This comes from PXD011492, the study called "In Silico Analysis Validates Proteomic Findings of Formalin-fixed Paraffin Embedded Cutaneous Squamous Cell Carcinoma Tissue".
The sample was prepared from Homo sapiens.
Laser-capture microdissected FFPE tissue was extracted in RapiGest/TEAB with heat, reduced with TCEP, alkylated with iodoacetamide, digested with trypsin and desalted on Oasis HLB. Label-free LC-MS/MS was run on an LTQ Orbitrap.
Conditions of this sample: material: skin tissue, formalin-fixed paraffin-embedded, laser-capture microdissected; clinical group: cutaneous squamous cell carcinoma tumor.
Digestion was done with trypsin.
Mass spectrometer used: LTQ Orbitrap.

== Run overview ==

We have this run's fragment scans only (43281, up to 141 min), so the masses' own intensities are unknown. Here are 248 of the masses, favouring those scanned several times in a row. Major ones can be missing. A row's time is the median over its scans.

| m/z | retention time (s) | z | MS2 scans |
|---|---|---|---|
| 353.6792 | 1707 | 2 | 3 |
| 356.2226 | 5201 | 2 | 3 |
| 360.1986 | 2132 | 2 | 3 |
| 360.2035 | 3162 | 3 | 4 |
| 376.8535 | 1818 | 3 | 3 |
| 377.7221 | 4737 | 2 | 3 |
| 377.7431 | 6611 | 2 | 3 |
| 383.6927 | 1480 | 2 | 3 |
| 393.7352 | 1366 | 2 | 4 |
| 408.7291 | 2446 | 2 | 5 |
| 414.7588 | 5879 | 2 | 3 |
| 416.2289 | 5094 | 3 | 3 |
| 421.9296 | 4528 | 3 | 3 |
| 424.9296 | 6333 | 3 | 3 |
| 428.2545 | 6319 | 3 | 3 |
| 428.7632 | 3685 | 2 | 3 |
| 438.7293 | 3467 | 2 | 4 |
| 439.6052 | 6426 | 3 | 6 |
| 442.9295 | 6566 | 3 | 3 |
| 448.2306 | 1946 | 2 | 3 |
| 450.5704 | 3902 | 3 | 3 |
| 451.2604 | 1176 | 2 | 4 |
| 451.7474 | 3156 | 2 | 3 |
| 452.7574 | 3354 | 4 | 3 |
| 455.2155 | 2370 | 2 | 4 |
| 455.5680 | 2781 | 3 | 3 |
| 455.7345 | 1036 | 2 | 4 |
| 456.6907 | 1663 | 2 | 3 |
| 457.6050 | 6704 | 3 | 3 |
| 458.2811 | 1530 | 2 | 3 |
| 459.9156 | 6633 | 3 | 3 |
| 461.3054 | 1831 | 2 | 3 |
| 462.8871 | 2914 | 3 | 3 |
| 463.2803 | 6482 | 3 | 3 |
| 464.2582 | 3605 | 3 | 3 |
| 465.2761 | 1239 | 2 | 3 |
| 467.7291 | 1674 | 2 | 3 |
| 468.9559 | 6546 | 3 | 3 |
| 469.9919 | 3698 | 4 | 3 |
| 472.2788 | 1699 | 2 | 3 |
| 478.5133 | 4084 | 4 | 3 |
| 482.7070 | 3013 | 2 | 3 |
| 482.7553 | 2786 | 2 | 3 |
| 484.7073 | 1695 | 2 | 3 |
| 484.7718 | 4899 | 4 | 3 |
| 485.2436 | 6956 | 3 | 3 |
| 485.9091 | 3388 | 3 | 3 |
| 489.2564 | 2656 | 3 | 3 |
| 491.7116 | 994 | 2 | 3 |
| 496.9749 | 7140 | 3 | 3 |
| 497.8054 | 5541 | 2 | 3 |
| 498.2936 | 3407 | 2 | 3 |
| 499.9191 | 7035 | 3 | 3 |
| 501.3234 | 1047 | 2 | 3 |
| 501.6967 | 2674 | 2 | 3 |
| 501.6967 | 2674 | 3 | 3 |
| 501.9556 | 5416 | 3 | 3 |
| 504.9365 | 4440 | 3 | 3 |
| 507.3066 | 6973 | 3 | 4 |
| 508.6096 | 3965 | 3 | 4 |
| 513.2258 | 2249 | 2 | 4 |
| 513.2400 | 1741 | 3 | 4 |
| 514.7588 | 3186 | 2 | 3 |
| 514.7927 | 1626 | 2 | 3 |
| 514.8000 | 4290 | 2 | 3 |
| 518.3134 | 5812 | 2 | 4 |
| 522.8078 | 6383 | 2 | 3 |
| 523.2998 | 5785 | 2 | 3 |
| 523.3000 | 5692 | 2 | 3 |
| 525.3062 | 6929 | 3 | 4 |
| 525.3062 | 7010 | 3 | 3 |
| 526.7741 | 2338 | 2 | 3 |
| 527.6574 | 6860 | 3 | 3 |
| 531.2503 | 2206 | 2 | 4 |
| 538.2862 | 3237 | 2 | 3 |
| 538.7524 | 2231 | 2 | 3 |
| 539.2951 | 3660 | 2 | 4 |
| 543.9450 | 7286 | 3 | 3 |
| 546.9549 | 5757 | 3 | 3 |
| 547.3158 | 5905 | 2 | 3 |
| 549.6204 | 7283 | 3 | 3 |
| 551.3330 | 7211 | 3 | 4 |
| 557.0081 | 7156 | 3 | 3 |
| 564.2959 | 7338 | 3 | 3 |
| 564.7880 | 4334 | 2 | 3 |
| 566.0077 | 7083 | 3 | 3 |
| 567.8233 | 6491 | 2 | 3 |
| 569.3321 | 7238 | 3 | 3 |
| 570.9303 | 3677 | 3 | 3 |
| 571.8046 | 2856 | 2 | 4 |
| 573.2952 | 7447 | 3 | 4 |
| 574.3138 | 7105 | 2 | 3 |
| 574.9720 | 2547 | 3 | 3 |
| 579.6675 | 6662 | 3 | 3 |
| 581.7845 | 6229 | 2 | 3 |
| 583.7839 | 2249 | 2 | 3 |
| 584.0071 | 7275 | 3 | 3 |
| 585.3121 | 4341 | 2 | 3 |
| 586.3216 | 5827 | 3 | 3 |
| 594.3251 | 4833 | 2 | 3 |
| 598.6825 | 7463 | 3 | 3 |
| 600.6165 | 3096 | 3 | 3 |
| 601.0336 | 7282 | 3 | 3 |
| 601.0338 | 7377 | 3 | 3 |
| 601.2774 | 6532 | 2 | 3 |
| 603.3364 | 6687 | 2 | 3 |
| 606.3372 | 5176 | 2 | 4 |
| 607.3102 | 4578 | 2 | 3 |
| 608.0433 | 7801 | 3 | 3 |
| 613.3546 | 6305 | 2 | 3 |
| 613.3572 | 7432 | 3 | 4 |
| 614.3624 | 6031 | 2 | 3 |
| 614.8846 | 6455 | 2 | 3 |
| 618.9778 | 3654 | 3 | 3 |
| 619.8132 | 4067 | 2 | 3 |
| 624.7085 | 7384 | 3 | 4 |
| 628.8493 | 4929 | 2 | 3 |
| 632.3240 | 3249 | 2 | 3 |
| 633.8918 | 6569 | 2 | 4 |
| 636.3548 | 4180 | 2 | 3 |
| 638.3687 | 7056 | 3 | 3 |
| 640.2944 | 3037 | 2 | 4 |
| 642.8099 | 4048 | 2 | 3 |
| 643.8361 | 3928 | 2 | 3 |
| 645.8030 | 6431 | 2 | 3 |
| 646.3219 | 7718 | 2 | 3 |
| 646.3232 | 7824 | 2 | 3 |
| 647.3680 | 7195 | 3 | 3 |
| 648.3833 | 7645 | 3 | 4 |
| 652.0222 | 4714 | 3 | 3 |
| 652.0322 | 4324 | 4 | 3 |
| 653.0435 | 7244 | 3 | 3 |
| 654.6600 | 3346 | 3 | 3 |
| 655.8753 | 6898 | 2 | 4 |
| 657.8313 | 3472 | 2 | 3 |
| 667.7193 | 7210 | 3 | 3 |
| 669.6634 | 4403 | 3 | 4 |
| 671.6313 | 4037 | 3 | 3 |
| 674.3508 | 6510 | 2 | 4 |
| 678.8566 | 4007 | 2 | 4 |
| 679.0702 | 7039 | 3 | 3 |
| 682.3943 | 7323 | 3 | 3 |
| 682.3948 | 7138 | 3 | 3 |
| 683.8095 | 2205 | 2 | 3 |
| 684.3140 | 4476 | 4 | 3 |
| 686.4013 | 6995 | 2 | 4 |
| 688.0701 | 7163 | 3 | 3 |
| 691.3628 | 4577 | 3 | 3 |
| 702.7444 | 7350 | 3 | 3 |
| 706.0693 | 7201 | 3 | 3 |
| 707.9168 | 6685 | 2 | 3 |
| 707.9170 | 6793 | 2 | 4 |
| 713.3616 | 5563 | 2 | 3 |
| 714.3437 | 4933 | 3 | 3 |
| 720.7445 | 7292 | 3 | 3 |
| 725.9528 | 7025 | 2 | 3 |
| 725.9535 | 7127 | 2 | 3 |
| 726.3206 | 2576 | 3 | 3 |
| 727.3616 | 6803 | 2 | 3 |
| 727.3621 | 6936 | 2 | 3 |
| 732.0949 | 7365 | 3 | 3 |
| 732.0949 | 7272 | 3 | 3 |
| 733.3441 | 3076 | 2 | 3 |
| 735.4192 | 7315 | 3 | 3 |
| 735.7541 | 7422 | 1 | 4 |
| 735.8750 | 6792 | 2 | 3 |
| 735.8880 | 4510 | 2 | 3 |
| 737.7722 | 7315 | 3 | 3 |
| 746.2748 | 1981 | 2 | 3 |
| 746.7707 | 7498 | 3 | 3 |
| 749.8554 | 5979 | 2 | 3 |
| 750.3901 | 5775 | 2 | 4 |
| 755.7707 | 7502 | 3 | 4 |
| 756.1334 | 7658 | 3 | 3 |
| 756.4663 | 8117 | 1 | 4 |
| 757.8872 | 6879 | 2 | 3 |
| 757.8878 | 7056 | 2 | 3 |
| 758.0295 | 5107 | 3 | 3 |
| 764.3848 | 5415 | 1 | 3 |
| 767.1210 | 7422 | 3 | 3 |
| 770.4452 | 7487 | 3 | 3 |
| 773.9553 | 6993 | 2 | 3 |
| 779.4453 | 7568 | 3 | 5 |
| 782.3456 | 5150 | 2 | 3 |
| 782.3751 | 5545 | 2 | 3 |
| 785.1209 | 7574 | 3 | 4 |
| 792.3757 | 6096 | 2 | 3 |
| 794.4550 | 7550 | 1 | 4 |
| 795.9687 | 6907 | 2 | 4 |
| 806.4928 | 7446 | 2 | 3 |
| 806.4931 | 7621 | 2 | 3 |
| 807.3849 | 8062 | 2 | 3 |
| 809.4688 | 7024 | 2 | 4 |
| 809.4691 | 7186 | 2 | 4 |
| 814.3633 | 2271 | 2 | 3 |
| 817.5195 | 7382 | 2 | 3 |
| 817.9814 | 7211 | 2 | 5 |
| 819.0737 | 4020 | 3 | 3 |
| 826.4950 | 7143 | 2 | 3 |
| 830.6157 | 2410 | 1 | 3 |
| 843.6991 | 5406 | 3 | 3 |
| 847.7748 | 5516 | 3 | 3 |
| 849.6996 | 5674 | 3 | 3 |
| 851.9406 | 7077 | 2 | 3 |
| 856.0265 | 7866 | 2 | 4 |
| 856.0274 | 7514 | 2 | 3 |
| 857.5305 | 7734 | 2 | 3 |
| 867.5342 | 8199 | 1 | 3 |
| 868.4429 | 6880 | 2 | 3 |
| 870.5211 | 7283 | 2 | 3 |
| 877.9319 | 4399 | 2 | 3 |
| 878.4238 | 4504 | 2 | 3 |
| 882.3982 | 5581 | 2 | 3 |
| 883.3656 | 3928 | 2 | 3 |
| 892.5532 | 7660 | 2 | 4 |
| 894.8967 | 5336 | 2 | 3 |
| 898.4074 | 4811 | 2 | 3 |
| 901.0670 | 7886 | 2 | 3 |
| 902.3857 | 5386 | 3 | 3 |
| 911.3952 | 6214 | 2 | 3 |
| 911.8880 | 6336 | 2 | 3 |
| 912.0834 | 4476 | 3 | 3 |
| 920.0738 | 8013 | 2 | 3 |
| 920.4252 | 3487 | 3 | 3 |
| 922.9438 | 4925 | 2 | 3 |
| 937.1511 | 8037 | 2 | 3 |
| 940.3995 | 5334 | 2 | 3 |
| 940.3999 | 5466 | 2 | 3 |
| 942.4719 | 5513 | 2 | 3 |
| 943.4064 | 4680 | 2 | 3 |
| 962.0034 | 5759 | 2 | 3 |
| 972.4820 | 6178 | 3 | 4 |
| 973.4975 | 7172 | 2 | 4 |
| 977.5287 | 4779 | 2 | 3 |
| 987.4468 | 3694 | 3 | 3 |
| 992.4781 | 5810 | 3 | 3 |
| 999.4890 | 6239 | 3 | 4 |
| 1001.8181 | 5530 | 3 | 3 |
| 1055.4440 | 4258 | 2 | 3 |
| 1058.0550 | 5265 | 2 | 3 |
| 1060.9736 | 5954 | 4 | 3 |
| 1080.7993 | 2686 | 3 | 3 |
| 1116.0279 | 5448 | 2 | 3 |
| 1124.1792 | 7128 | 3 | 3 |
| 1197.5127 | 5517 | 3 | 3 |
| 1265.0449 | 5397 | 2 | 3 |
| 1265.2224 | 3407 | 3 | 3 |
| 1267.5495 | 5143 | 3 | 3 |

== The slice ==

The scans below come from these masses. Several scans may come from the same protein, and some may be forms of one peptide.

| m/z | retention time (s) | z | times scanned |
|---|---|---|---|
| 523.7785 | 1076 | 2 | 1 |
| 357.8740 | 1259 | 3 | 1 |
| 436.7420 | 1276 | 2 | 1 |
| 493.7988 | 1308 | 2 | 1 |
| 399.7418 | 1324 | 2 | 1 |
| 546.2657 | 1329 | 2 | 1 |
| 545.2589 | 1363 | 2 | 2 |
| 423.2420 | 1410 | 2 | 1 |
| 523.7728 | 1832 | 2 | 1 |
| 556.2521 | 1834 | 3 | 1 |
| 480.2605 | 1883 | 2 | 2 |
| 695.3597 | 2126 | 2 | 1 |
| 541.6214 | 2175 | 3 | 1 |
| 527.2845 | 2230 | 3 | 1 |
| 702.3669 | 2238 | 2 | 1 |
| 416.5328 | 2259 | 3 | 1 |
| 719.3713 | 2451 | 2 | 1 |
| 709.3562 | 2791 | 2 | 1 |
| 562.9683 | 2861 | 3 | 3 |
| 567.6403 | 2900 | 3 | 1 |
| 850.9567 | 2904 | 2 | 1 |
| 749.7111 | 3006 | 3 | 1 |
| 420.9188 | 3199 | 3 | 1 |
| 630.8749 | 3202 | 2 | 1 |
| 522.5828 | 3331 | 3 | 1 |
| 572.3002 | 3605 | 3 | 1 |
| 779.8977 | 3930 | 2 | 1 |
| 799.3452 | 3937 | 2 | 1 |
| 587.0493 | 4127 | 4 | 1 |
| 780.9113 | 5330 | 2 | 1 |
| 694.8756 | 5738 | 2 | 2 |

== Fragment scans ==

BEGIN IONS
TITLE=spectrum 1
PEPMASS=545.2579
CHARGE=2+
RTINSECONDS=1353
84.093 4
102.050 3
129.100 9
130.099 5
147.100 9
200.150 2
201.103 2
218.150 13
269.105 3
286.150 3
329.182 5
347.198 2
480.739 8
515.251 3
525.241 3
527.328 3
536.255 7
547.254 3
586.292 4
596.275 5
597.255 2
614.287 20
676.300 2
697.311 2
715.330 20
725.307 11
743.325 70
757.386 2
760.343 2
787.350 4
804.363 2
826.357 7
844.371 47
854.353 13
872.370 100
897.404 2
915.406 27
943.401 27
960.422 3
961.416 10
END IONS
Proposed peptide: ERQEAEEAK
Est. probability: 0.99
From: Moesin (MSN, P26038)
Fragment ions:
  218.150 y2
  286.150 b2
  329.182 y3-18
  347.198 y3
  480.739 y8^2
  525.241 b4-18
  536.255 prec-18^2
  586.292 a5
  596.275 b5-18
  597.255 b5-17
  614.287 b5
  715.330 a6
  725.307 b6-18
  743.325 b6
  787.350 y7-17
  804.363 y7
  844.371 a7
  854.353 b7-18
  872.370 b7
  915.406 a8
  943.401 b8

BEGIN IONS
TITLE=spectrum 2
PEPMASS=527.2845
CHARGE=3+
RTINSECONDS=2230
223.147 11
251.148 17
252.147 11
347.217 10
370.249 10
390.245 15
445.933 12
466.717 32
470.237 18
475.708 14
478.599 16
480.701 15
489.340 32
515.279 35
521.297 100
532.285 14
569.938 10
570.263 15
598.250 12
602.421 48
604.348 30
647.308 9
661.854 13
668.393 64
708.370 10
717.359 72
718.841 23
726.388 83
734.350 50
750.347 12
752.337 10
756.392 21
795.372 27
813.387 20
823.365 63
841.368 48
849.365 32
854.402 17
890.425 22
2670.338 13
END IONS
Proposed peptide: EDSQRPGAHLTVK[Methyl]K
Est. probability: 0.35
From: Heterogeneous nuclear ribonucleoprotein A1 (HNRNPA1, P09651) (or a close relative), if the peptide is right
Fragment ions:
  370.249 y6^2
  445.933 y12^3
  489.340 y4
  598.250 b5-18
  602.421 y5
  668.393 y12^2
  708.370 b13-18^2
  752.337 b7-18
  823.365 b8-18
  841.368 b8

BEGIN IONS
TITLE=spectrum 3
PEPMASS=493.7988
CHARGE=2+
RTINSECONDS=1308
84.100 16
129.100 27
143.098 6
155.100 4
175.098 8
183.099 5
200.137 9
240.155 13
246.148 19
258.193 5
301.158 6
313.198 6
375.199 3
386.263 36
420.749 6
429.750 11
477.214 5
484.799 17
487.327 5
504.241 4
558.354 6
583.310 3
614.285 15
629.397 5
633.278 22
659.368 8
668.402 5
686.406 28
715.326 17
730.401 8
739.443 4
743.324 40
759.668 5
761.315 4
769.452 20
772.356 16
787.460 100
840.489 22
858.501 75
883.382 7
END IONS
Proposed peptide: KATGAATPK[Methyl]K
Est. probability: 0.70
Lower-ranked matches: KATGAATPKK[Methyl] (0.20)
The peaks do not settle the modification site.
From: Histone H1.4 (H1-4, P10412)
Fragment ions for the first candidate:
  129.100 y1-18
  200.137 b2
  420.749 b9^2
  429.750 y9^2
  484.799 prec-18^2
  487.327 y4
  558.354 y5
  583.310 b7-18
  629.397 y6
  668.402 y7-18
  686.406 y7
  769.452 y8-18
  787.460 y8
  840.489 b9
  858.501 y9

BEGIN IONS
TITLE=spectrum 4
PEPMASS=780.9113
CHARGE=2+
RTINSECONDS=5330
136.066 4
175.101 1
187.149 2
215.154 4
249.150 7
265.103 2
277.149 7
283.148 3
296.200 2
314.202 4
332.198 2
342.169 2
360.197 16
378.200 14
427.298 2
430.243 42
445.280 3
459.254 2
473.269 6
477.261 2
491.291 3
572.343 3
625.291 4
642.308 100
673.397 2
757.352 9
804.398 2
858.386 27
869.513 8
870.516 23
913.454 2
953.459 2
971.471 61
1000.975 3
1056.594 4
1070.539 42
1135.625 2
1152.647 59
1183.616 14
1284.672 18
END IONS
Proposed peptide: LYTLVLTDPDAPSR
Est. probability: 0.99
From: Phosphatidylethanolamine-binding protein 1 (PEBP1, P30086)
Fragment ions:
  277.149 b2
  342.169 y3-17
  360.197 b3-18
  378.200 b3
  430.243 y4
  473.269 b4-18
  491.291 b4
  572.343 b5-18
  625.291 y6-17
  642.308 y6
  757.352 y7
  858.386 y8
  953.459 y9-18
  971.471 y9
  1070.539 y10
  1183.616 y11
  1284.672 y12

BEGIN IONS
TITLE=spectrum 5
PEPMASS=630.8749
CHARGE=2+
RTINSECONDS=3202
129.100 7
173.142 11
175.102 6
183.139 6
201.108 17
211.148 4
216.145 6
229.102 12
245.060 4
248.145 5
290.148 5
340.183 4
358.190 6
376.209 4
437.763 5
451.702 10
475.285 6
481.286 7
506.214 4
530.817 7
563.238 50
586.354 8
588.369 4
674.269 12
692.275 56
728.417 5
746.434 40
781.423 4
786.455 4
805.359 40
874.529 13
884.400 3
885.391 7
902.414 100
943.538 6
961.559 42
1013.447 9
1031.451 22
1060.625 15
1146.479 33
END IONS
Proposed peptide: SLVSKGTLVQTK
Est. probability: 0.99
From: Histone H1.4 (H1-4, P10412) (or a close relative)
Fragment ions:
  129.100 y1-18
  437.763 y8^2
  475.285 y4
  481.286 y9^2
  530.817 y10^2
  588.369 y5
  728.417 y7-18
  746.434 y7
  874.529 y8
  943.538 y9-18
  961.559 y9
  1060.625 y10
Likely co-fragmented peptide: IDEPLEGSEDR (2+, m/z 630.29): y4 506.214, y5 563.238, y6 692.275, y7 805.359, y8 902.414, y9 1031.451, y10 1146.479

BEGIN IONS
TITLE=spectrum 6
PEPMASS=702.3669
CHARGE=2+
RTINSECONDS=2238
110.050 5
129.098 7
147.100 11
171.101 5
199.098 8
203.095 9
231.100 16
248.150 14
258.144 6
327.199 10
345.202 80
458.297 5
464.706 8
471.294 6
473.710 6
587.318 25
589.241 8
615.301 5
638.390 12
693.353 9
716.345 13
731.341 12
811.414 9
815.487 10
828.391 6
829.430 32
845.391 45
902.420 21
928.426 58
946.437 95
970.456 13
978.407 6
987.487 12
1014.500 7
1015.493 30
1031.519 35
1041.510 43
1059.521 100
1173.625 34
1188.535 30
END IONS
Proposed peptide: TETQEK[Methyl]NTLPTK
Est. probability: 0.40
From: Thymosin beta-10 (TMSB10, P63313), if the peptide is right
Fragment ions:
  231.100 b2
  327.199 y3-18
  458.297 y4
  587.318 y10^2
  589.241 b5
  693.353 prec-18^2
  731.341 b6
  815.487 y7
  845.391 b7
  928.426 b8-18
  946.437 b8
  1031.519 a9
  1041.510 b9-18
  1059.521 b9
  1173.625 y10

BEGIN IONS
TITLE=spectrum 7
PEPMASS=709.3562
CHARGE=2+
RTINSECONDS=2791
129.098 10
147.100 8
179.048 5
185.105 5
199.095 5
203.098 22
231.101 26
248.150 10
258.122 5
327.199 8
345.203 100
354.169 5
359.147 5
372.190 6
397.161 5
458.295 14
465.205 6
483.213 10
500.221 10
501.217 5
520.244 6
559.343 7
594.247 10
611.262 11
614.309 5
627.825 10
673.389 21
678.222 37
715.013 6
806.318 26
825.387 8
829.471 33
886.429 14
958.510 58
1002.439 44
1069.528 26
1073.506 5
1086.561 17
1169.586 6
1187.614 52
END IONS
Proposed peptide: TETQEK[Formyl]NTLPTK
Est. probability: 0.90
From: Thymosin beta-10 (TMSB10, P63313)
Fragment ions:
  231.101 b2
  327.199 y3-18
  458.295 y4
  559.343 y5
  673.389 y6
  829.471 y7
  958.510 y8
  1073.506 b9
  1086.561 y9
  1187.614 y10

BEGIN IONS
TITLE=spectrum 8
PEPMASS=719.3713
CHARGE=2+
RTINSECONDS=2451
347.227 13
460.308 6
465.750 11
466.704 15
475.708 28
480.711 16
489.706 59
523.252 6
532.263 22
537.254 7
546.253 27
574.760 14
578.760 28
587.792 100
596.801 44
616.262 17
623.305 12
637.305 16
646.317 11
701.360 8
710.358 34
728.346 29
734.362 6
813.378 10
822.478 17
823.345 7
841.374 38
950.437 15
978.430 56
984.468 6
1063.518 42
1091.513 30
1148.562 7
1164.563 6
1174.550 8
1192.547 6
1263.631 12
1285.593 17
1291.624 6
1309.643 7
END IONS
Proposed peptide: EDSQRPGAHLTVK
Est. probability: 0.99
From: Heterogeneous nuclear ribonucleoprotein A1 (HNRNPA1, P09651) (or a close relative)
Fragment ions:
  347.227 y3
  460.308 y4
  480.711 b9-18^2
  537.254 b10-18^2
  546.253 b10^2
  616.262 b5
  637.305 b12-18^2
  646.317 b12^2
  710.358 prec-18^2
  813.378 a8
  822.478 y8
  841.374 b8
  950.437 a9
  978.430 b9
  1063.518 a10
  1091.513 b10
  1164.563 a11
  1174.550 b11-18
  1192.547 b11
  1263.631 a12
  1291.624 b12

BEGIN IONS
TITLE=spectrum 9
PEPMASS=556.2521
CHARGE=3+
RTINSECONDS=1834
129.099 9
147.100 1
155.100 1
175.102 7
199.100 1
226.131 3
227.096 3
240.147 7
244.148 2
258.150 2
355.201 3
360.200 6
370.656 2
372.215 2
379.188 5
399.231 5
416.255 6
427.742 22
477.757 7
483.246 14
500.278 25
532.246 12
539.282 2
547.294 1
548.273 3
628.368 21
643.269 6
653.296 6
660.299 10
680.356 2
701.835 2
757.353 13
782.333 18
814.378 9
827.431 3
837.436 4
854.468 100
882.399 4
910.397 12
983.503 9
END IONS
Proposed peptide: GPRGDP[Oxidation]GEAGPQGDQGR
Est. probability: 0.35
From: Collagen alpha-1(VI) chain (COL6A1, P12109), if the peptide is right
Fragment ions:
  360.200 y3
  379.188 y7^2
  532.246 y5
  643.269 y6-17
  653.296 b7
  660.299 y6
  757.353 y7
  782.333 b8
  814.378 y8
  882.399 a10
  910.397 b10

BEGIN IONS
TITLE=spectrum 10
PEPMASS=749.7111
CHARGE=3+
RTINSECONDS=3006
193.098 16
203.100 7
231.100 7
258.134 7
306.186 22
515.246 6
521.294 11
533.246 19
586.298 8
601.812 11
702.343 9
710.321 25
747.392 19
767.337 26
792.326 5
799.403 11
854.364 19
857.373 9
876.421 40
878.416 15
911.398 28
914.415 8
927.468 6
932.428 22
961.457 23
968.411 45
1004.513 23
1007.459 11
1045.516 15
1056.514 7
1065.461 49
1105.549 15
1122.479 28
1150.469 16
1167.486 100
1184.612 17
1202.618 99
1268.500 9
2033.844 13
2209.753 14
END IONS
Proposed peptide: TETQEKNTLPTKETIEQEK
Est. probability: 0.90
From: Thymosin beta-10 (TMSB10, P63313)
Fragment ions:
  203.100 a2
  231.100 b2
  515.246 y4-18
  533.246 y4
  601.812 y10^2
  747.392 y6
  876.421 y7
  914.415 b8-18
  932.428 b8
  1004.513 y8
  1045.516 b9
  1105.549 y9
  1184.612 y10-18
  1202.618 y10

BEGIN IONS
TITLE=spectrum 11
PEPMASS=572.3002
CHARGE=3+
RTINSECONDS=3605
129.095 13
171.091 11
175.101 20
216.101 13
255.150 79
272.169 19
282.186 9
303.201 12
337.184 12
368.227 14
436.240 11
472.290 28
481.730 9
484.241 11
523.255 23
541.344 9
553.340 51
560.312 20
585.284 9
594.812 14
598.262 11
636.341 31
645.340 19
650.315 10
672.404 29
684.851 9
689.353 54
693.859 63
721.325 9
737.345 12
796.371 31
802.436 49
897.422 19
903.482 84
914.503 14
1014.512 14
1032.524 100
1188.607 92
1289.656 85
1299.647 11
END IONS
Proposed peptide: NTLPTK[Formyl]ETIEQEKR
Est. probability: 0.90
From: Thymosin beta-10 (TMSB10, P63313)
Fragment ions:
  560.312 y4
  585.284 int PTK[Formyl]ET
  594.812 y9^2
  645.340 y10^2
  684.851 y11-18^2
  689.353 y5
  693.859 y11^2
  802.436 y6
  903.482 y7
  1014.512 y8-18
  1032.524 y8
  1188.607 y9
  1289.656 y10

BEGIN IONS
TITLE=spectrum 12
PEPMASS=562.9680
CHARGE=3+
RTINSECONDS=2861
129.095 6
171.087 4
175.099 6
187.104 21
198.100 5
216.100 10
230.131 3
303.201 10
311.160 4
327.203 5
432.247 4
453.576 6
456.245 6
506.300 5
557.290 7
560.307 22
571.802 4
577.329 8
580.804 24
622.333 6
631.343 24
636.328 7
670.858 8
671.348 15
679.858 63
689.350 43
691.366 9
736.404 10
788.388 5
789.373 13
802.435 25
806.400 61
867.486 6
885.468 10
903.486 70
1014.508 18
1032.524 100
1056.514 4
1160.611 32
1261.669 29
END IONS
Against scan 11, this peptide measures about 28.00 Da lighter. Recurring here: scan 11's y4, y5, y6, y7 and y8. Moved by the same mass, divided by the ion's charge: that scan's y9 to 1160.611, y9^2 to 580.804, y10 to 1261.669, y10^2 to 631.343, y11^2 to 679.858.
Proposed peptide: NTLPTKETIEQEKR
Est. probability: 0.99
From: Thymosin beta-10 (TMSB10, P63313)
Fragment ions:
  216.100 b2
  327.203 int PTK
  432.247 y3
  453.576 y11^3
  456.245 int PTKE
  557.290 prec-17^3
  560.307 y4
  571.802 y9-18^2
  580.804 y9^2
  622.333 y10-18^2
  631.343 y10^2
  670.858 y11-18^2
  671.348 y5-18
  679.858 y11^2
  689.350 y5
  736.404 y12^2
  802.435 y6
  885.468 b8
  903.486 y7
  1014.508 y8-18
  1032.524 y8
  1160.611 y9
  1261.669 y10

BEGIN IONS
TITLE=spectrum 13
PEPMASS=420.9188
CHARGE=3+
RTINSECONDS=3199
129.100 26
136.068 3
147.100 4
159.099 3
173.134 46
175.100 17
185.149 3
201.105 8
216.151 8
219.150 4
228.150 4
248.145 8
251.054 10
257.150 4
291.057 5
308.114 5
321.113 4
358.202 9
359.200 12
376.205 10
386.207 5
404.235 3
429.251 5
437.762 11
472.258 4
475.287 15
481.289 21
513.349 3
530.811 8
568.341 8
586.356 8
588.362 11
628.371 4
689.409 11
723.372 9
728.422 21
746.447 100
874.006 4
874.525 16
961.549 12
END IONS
The same neutral mass as scan 5, in a different charge state and at about the same time. Shared peaks include that scan's y4, y5, y7, y8, y8^2, y9, y9^2 and y10^2.
Proposed peptide: SLVSKGTLVQTK
Est. probability: 0.99
From: Histone H1.4 (H1-4, P10412) (or a close relative)
Fragment ions:
  129.100 y1-18
  358.202 y3-18
  429.251 y8-17^2
  437.762 y8^2
  475.287 y4
  481.289 y9^2
  530.811 y10^2
  588.362 y5
  689.409 y6
  728.422 y7-18
  746.447 y7
  874.525 y8
  961.549 y9

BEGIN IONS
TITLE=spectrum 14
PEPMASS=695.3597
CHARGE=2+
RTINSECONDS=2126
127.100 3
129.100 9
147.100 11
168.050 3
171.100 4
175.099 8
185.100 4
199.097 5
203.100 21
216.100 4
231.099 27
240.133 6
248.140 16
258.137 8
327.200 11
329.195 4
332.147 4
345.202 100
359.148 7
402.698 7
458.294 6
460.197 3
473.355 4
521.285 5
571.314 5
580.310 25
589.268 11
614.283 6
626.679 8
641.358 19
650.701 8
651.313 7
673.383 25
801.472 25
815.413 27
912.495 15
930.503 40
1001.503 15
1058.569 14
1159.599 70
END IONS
Relative to scan 7, this peptide measures about 27.99 Da lighter. Recurring here: scan 7's b2, y4 and y6. Moved by the same mass: that scan's y7 to 801.472, y8 to 930.503, y9 to 1058.569, y10 to 1159.599.
Proposed peptide: TETQEKNTLPTK
Est. probability: 0.99
From: Thymosin beta-10 (TMSB10, P63313)
Fragment ions:
  129.100 y1-18
  203.100 a2
  231.099 b2
  327.200 y3-18
  332.147 b3
  458.294 y4
  460.197 b4
  521.285 y9-17^2
  571.314 y10-18^2
  580.310 y10^2
  673.383 y6
  801.472 y7
  912.495 y8-18
  930.503 y8
  1058.569 y9
  1159.599 y10

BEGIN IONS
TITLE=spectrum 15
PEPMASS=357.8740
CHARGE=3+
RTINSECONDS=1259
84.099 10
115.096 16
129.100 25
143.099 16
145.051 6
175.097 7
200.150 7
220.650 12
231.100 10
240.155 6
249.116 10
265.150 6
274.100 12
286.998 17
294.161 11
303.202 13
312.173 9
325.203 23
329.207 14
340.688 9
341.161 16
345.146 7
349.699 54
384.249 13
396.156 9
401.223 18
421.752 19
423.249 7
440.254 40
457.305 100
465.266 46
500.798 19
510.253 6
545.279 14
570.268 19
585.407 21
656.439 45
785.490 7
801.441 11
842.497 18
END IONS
Proposed peptide: AASGEAKPK[Methyl]AK
Est. probability: 0.85
From: Histone H1.4 (H1-4, P10412) (or a close relative)
Fragment ions:
  129.100 y1-18
  220.650 y4-17^2
  274.100 int SGE
  384.249 y7-18^2
  421.752 y8^2
  457.305 y4
  465.266 y9^2
  500.798 y10^2
  585.407 y5
  656.439 y6
  785.490 y7
  842.497 y8

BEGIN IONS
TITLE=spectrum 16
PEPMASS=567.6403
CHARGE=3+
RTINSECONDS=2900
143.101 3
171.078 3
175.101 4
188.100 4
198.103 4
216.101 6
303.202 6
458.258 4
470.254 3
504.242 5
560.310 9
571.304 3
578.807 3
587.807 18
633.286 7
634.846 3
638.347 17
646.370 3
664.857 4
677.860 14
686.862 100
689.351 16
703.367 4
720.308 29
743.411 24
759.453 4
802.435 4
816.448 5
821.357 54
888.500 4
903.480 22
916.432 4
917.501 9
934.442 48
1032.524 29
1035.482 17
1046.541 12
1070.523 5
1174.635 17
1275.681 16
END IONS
Compared with scan 12, the neutral mass is about 14.02 Da heavier. Recurring here: scan 12's y4, y5, y6, y7 and y8. Moved by the same mass, divided by the ion's charge: scan 12's y9 to 1174.635, y10 to 1275.681, y10^2 to 638.347, y12^2 to 743.411.
Proposed peptide: NTLPTK[Methyl]ETIEQEKR
Est. probability: 0.80
Lower-ranked matches: NTLPTKE[Methyl]TIEQEKR (0.05)
The peaks do not settle the modification site.
From: Thymosin beta-10 (TMSB10, P63313)
Fragment ions for the first candidate:
  188.100 a2
  470.254 int PTK[Methyl]E
  560.310 y4
  571.304 b10^2
  638.347 y10^2
  677.860 y11-18^2
  689.351 y5
  743.411 y12^2
  802.435 y6
  903.480 y7
  1032.524 y8
  1174.635 y9
  1275.681 y10

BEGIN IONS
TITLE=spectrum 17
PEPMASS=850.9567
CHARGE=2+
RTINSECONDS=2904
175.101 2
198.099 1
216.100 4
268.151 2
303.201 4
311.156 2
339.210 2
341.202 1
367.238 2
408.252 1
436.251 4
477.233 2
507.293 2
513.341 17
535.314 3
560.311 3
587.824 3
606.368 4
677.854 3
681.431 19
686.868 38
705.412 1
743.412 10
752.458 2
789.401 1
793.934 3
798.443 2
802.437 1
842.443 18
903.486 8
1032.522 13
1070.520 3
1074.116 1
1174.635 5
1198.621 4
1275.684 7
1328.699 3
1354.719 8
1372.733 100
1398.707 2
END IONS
Compared with scan 12, the neutral mass is about 14.02 Da heavier. The peaks in common include that scan's b2, y4, y6, y7 and y8. Moved by the same mass, divided by the ion's charge: scan 12's y9 to 1174.635, y9^2 to 587.824, y10 to 1275.684, y11^2 to 686.868, y12^2 to 743.412.
Proposed peptide: NTLPTK[Methyl]ETIEQEKR
Est. probability: 0.90
From: Thymosin beta-10 (TMSB10, P63313)
Fragment ions:
  216.100 b2
  560.311 y4
  587.824 y9^2
  686.868 y11^2
  743.412 y12^2
  793.934 y13^2
  802.437 y6
  842.443 prec-17^2
  903.486 y7
  1032.522 y8
  1174.635 y9
  1275.684 y10
  1354.719 y11-18
  1372.733 y11
  1398.707 b12

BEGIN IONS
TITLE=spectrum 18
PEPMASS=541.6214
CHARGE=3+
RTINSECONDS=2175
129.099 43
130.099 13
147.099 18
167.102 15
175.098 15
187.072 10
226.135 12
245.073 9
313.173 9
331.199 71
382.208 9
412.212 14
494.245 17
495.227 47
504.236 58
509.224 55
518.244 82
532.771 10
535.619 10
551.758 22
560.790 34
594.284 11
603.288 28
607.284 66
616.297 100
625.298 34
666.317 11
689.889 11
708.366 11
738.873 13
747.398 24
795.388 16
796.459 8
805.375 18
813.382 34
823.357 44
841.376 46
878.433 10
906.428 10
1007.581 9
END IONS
Proposed peptide: EDSQRPGAH[Carbamidomethyl]LTVKK
Est. probability: 0.35
From: Heterogeneous nuclear ribonucleoprotein A1 (HNRNPA1, P09651) (or a close relative), if the peptide is right
Fragment ions:
  129.099 y1-18
  245.073 b2
  509.224 b9-18^2
  535.619 prec-18^3
  616.297 b11-18^2
  625.298 b11^2
  666.317 b12-17^2
  689.889 y12^2
  738.873 b13^2
  747.398 y13^2
  823.357 b8-18
  841.376 b8
  1007.581 y9

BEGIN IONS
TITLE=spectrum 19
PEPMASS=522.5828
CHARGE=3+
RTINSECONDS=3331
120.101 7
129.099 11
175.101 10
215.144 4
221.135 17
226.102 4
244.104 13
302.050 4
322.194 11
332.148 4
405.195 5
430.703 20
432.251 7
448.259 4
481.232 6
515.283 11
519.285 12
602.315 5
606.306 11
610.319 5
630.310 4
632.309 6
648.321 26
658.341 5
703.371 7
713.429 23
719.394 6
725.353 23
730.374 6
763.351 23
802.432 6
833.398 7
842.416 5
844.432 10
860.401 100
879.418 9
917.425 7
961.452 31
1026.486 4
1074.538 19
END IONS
Proposed peptide: TFDQLTPDESKER
Est. probability: 0.99
From: Reticulocalbin-1 (RCN1, Q15293)
Fragment ions:
  430.703 y7^2
  432.251 y3
  481.232 y8^2
  519.285 y4
  630.310 y5-18
  648.321 y5
  763.351 y6
  860.401 y7
  961.452 y8
  1074.538 y9

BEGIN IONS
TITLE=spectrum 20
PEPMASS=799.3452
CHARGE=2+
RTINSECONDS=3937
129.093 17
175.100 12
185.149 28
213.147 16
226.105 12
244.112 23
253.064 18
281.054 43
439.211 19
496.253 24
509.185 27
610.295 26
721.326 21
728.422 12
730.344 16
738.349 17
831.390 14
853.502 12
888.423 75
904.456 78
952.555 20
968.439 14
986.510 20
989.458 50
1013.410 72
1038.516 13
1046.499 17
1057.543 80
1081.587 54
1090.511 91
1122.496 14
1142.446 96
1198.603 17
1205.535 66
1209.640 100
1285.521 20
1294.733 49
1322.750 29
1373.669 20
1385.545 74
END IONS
Proposed peptide: VLNEEC[Carbamidomethyl]DQNWYK
Est. probability: 0.99
From: Growth factor receptor-bound protein 2 (GRB2, P62993)
Fragment ions:
  439.211 b4-17
  496.253 y3
  610.295 y4
  721.326 y5-17
  738.349 y5
  1013.410 y7
  1142.446 y8
  1385.545 y10

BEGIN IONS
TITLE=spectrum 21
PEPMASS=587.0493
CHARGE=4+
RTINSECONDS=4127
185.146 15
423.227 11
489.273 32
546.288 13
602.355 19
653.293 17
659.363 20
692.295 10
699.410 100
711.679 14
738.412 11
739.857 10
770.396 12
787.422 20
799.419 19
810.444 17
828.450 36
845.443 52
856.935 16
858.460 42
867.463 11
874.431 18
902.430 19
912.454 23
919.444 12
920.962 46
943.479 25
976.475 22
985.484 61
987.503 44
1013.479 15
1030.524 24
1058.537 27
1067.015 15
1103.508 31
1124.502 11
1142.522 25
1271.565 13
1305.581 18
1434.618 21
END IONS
Proposed peptide: LVYEQDRPLKC[Carbamidomethyl]DEPILSNR
Est. probability: 0.99
From: Phosphatidylethanolamine-binding protein 1 (PEBP1, P30086)
Fragment ions:
  489.273 y4
  602.355 y5
  699.410 y6
  711.679 y17^3
  799.419 y13^2
  810.444 y7-18
  828.450 y7
  856.935 y14^2
  912.454 y15-17^2
  920.962 y15^2
  943.479 y8
  976.475 y16-18^2
  985.484 y16^2
  1067.015 y17^2
  1103.508 y9

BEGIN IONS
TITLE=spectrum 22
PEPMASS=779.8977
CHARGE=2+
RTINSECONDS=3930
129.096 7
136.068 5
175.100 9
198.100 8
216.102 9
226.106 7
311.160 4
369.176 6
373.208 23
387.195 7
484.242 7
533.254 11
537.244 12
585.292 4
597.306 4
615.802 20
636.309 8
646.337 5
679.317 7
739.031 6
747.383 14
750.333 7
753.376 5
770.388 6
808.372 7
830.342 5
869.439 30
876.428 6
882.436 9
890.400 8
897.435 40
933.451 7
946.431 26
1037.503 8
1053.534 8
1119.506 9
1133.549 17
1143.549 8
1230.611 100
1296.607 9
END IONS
Against scan 11, the neutral mass is about 156.10 Da lighter. Moved by the same mass: that scan's y5 to 533.254 (y4 here), y6 to 646.337 (y5 here), y7 to 747.383 (y6 here), y8 to 876.428 (y7 here), y10 to 1133.549 (y9 here).
Proposed peptide: NTLPTK[Formyl]ETIEQEK
Est. probability: 0.90
From: Thymosin beta-10 (TMSB10, P63313)
Fragment ions:
  533.254 y4
  615.802 y10^2
  646.337 y5
  747.383 y6
  876.428 y7
  1133.549 y9
  1230.611 y10

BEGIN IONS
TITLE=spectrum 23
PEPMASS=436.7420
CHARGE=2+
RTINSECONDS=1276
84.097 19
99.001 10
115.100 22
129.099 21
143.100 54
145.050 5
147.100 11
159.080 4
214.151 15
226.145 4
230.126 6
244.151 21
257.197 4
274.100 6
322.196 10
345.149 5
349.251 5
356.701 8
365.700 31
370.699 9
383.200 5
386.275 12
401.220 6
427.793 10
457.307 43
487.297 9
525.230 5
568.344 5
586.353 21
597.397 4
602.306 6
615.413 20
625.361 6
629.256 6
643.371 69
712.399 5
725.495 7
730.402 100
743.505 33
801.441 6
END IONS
Against scan 15, the neutral mass is about 199.13 Da lighter. Shifted by that mass, divided by the ion's charge: that scan's y5 to 386.275 (y3 here), y6 to 457.307 (y4 here), y7 to 586.353 (y5 here), y8 to 643.371 (y6 here), y8^2 to 322.196 (y6^2 here).
Proposed peptide: AASGEAK[Methyl]PK
Est. probability: 0.85
From: Histone H1.4 (H1-4, P10412) (or a close relative)
Fragment ions:
  129.099 y1-18
  274.100 int SGE
  322.196 y6^2
  356.701 y7-18^2
  365.700 y7^2
  386.275 y3
  401.220 y8^2
  457.307 y4
  568.344 y5-18
  586.353 y5
  625.361 y6-18
  643.371 y6
  712.399 y7-18
  730.402 y7
  801.441 y8

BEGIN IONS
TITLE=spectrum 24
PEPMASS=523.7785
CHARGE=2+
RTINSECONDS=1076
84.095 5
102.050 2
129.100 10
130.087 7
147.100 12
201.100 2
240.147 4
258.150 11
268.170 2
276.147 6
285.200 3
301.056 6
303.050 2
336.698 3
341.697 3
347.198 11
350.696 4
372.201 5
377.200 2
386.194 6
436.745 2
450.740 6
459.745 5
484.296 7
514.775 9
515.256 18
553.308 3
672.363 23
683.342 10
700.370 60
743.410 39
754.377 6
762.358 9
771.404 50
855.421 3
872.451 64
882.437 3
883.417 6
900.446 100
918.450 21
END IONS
Proposed peptide: KRAQSEAEK
Est. probability: 0.99
From: Moesin (MSN, P26038)
Fragment ions:
  129.100 y1-18
  130.087 y1-17
  285.200 b2
  347.198 y3
  350.696 b6^2
  377.200 b7-18^2
  484.296 b4
  514.775 prec-18^2
  553.308 b5-18
  683.342 b6-17
  700.370 b6
  743.410 a7
  754.377 b7-17
  762.358 y7
  771.404 b7
  872.451 a8
  882.437 b8-18
  883.417 b8-17
  900.446 b8
  918.450 y8

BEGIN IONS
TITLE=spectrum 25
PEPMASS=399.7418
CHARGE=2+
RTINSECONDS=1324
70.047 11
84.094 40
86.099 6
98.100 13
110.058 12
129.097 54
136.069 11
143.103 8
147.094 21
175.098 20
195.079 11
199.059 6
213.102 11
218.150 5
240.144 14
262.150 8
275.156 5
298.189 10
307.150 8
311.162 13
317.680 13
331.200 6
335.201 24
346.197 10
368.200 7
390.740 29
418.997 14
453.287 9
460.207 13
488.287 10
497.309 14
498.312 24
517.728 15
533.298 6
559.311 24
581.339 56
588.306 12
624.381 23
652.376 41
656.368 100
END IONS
Proposed peptide: K[Methyl]PAAAAGAK
Est. probability: 0.90
From: Histone H1.4 (H1-4, P10412)
Fragment ions:
  218.150 y2
  390.740 prec-18^2
  453.287 b5
  488.287 y6
  559.311 y7
  581.339 b7
  624.381 a8
  652.376 b8
  656.368 y8

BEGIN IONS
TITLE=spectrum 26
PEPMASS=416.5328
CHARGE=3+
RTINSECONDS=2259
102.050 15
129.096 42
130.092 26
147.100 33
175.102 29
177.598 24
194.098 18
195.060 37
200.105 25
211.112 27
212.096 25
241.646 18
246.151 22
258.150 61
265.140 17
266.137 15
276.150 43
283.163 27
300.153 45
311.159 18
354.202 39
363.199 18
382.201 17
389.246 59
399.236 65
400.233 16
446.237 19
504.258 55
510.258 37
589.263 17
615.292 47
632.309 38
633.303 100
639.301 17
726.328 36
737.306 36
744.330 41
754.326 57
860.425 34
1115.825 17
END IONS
Proposed peptide: [Carbamidomethyl]-AQMVQEDLEK
Est. probability: 0.50
Lower-ranked matches: AQM[Carbamidomethyl]VQEDLEK (0.35)
The peaks do not settle the modification site.
From: Moesin (MSN, P26038)
Fragment ions for the first candidate:
  258.150 y2-18
  276.150 y2
  389.246 y3
  504.258 y4
  615.292 b5
  633.303 y5
  726.328 b6-18
  744.330 b6
  860.425 y7

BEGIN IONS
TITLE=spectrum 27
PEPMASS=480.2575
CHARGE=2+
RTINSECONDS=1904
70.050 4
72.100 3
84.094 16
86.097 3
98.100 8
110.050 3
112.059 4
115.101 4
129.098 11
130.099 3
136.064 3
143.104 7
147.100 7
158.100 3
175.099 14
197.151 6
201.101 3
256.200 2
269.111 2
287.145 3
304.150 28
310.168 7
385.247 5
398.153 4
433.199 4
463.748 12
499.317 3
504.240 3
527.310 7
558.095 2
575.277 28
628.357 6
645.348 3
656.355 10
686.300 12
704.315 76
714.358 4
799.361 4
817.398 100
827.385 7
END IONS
Proposed peptide: K[Methyl]LEAAEER
Est. probability: 0.90
From: Stathmin (STMN1, P16949) (or a close relative)
Fragment ions:
  86.097 Imm-L/I
  256.200 b2
  385.247 b3
  433.199 y3
  499.317 a5
  504.240 y4
  527.310 b5
  575.277 y5
  628.357 a6
  656.355 b6
  686.300 y6-18
  704.315 y6
  817.398 y7

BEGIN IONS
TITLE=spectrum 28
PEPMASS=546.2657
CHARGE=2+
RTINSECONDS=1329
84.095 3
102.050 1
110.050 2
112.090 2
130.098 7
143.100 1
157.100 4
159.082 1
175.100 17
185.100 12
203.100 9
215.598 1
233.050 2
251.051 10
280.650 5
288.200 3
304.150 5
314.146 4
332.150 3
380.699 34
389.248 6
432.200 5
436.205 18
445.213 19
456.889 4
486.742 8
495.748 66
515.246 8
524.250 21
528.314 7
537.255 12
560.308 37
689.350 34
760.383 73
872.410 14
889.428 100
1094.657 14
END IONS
Proposed peptide: TTEAEK[Methyl]NER
Est. probability: 0.75
Lower-ranked matches: TTEAEKNE[Methyl]R (0.10)
The peaks do not settle the modification site.
From: Moesin (MSN, P26038)
Fragment ions for the first candidate:
  203.100 b2
  304.150 a3
  332.150 b3
  380.699 y6^2
  436.205 y7-18^2
  445.213 y7^2
  486.742 y8-18^2
  495.748 y8^2
  537.255 prec-18^2
  560.308 y4
  689.350 y5
  760.383 y6
  872.410 y7-17
  889.428 y7

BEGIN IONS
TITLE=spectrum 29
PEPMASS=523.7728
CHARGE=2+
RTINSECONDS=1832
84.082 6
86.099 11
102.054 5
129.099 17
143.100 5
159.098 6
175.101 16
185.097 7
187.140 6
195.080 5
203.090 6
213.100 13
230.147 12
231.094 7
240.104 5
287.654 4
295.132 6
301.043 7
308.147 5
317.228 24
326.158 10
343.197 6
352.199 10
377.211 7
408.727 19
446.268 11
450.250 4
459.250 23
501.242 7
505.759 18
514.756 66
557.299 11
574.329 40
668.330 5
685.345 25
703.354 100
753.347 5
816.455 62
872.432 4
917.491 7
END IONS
Proposed peptide: ETIEQEK[Methyl]R
Est. probability: 0.90
From: Thymosin beta-10 (TMSB10, P63313)
Fragment ions:
  86.099 Imm-L/I
  102.054 a1
  231.094 b2
  317.228 y2
  408.727 y6^2
  446.268 y3
  450.250 y7-18^2
  459.250 y7^2
  557.299 y4-17
  574.329 y4
  685.345 y5-18
  703.354 y5
  816.455 y6
  872.432 b7
  917.491 y7

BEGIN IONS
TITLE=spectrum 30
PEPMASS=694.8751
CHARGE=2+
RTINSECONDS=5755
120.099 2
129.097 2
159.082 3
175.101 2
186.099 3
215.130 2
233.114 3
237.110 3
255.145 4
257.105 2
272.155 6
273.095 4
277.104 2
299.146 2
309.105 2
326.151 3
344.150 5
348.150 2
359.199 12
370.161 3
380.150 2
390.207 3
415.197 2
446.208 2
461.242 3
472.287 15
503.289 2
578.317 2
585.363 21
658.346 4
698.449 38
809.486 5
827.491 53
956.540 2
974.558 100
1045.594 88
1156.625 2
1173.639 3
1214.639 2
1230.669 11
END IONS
Proposed peptide: ASGQAFELILSPR
Est. probability: 0.99
From: Stathmin (STMN1, P16949)
Fragment ions:
  255.145 y2-17
  326.151 b4-18
  344.150 b4
  348.150 int AFE
  359.199 y3
  415.197 b5
  472.287 y4
  578.317 y10-18^2
  585.363 y5
  698.449 y6
  809.486 y7-18
  827.491 y7
  956.540 y8-18
  974.558 y8
  1045.594 y9
  1156.625 y10-17
  1173.639 y10
  1214.639 b12
  1230.669 y11

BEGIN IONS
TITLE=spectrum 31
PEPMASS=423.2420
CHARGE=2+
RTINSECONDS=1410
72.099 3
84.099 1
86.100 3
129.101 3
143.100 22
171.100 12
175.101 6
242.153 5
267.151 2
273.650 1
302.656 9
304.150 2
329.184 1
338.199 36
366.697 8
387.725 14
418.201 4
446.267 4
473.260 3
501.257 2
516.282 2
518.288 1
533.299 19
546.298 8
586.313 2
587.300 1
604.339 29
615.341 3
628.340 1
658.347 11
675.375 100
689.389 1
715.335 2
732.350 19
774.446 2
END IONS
Proposed peptide: AVAASK[Methyl]ER
Est. probability: 0.80
Lower-ranked matches: AVAASKE[Methyl]R (0.10)
The peaks do not settle the modification site.
From: Histone H1.4 (H1-4, P10412) (or a close relative)
Fragment ions for the first candidate:
  242.153 b3
  267.151 y4^2
  329.184 y6-18^2
  338.199 y6^2
  387.725 y7^2
  446.267 y3
  516.282 y4-17
  533.299 y4
  604.339 y5
  658.347 y6-17
  675.375 y6
  774.446 y7

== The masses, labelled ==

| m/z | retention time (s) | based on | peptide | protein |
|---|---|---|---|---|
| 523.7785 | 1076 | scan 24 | KRAQSEAEK | MSN |
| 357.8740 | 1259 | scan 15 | AASGEAKPK[Methyl]AK | H1-4 (or a close relative) |
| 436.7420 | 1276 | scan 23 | AASGEAK[Methyl]PK | H1-4 (or a close relative) |
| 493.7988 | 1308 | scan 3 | KATGAATPK[Methyl]K (site uncertain) | H1-4 |
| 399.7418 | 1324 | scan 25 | K[Methyl]PAAAAGAK | H1-4 |
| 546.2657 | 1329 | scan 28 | TTEAEK[Methyl]NER (site uncertain) | MSN |
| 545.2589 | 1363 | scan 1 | ERQEAEEAK | MSN |
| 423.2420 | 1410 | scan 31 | AVAASK[Methyl]ER (site uncertain) | H1-4 (or a close relative) |
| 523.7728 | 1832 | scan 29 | ETIEQEK[Methyl]R | TMSB10 |
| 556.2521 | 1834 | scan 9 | GPRGDP[Oxidation]GEAGPQGDQGR (only a guess) | COL6A1, if the peptide is right |
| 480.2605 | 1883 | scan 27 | K[Methyl]LEAAEER | STMN1 (or a close relative) |
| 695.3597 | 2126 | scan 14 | TETQEKNTLPTK | TMSB10 |
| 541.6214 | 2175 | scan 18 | EDSQRPGAH[Carbamidomethyl]LTVKK (only a guess) | HNRNPA1 (or a close relative), if the peptide is right |
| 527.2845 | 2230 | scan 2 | EDSQRPGAHLTVK[Methyl]K (only a guess) | HNRNPA1 (or a close relative), if the peptide is right |
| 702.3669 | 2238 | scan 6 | TETQEK[Methyl]NTLPTK (only a guess) | TMSB10, if the peptide is right |
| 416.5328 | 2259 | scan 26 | [Carbamidomethyl]-AQMVQEDLEK (site uncertain) | MSN |
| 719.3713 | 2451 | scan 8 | EDSQRPGAHLTVK | HNRNPA1 (or a close relative) |
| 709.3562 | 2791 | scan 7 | TETQEK[Formyl]NTLPTK | TMSB10 |
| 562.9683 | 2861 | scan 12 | NTLPTKETIEQEKR | TMSB10 |
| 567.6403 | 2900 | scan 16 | NTLPTK[Methyl]ETIEQEKR (site uncertain) | TMSB10 |
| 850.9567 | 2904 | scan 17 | NTLPTK[Methyl]ETIEQEKR | TMSB10 |
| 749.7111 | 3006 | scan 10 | TETQEKNTLPTKETIEQEK | TMSB10 |
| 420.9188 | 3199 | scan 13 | SLVSKGTLVQTK | H1-4 (or a close relative) |
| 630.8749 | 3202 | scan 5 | SLVSKGTLVQTK | H1-4 (or a close relative) |
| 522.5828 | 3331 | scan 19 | TFDQLTPDESKER | RCN1 |
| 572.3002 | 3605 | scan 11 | NTLPTK[Formyl]ETIEQEKR | TMSB10 |
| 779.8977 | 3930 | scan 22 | NTLPTK[Formyl]ETIEQEK | TMSB10 |
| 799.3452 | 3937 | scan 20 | VLNEEC[Carbamidomethyl]DQNWYK | GRB2 |
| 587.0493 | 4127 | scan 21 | LVYEQDRPLKC[Carbamidomethyl]DEPILSNR | PEBP1 |
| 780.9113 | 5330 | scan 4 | LYTLVLTDPDAPSR | PEBP1 |
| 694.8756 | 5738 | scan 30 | ASGQAFELILSPR | STMN1 |

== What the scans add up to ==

- Scans 1, 24, 26 and 28: 4 peptides of Moesin (MSN, P26038). These scans cover residues 380-388, 392-400, 449-458 and 509-517 of its 577 residues.
- Scans 3, 5, 13, 15, 23, 25 and 31: 6 peptides of Histone H1.4 (H1-4, P10412). These scans cover residues 47-54, 86-97, 111-121, 140-149 and 160-168 of its 219 residues. 4 of the peptides could also come from a close relative.
- Scans 4 and 21: 2 peptides of Phosphatidylethanolamine-binding protein 1 (PEBP1, P30086). These scans cover residues 63-76 and 123-141 of its 187 residues.
- Scans 7, 10, 11, 12, 14, 16, 17, 22 and 29: 5 peptides of Thymosin beta-10 (TMSB10, P63313). These scans cover residues 21-40 of its 44 residues. Scan 6 may belong here too.
- Scans 27 and 30: 2 peptides of Stathmin (STMN1, P16949). These scans cover residues 15-27 and 53-60 of its 149 residues. 1 of the peptides could also come from a close relative.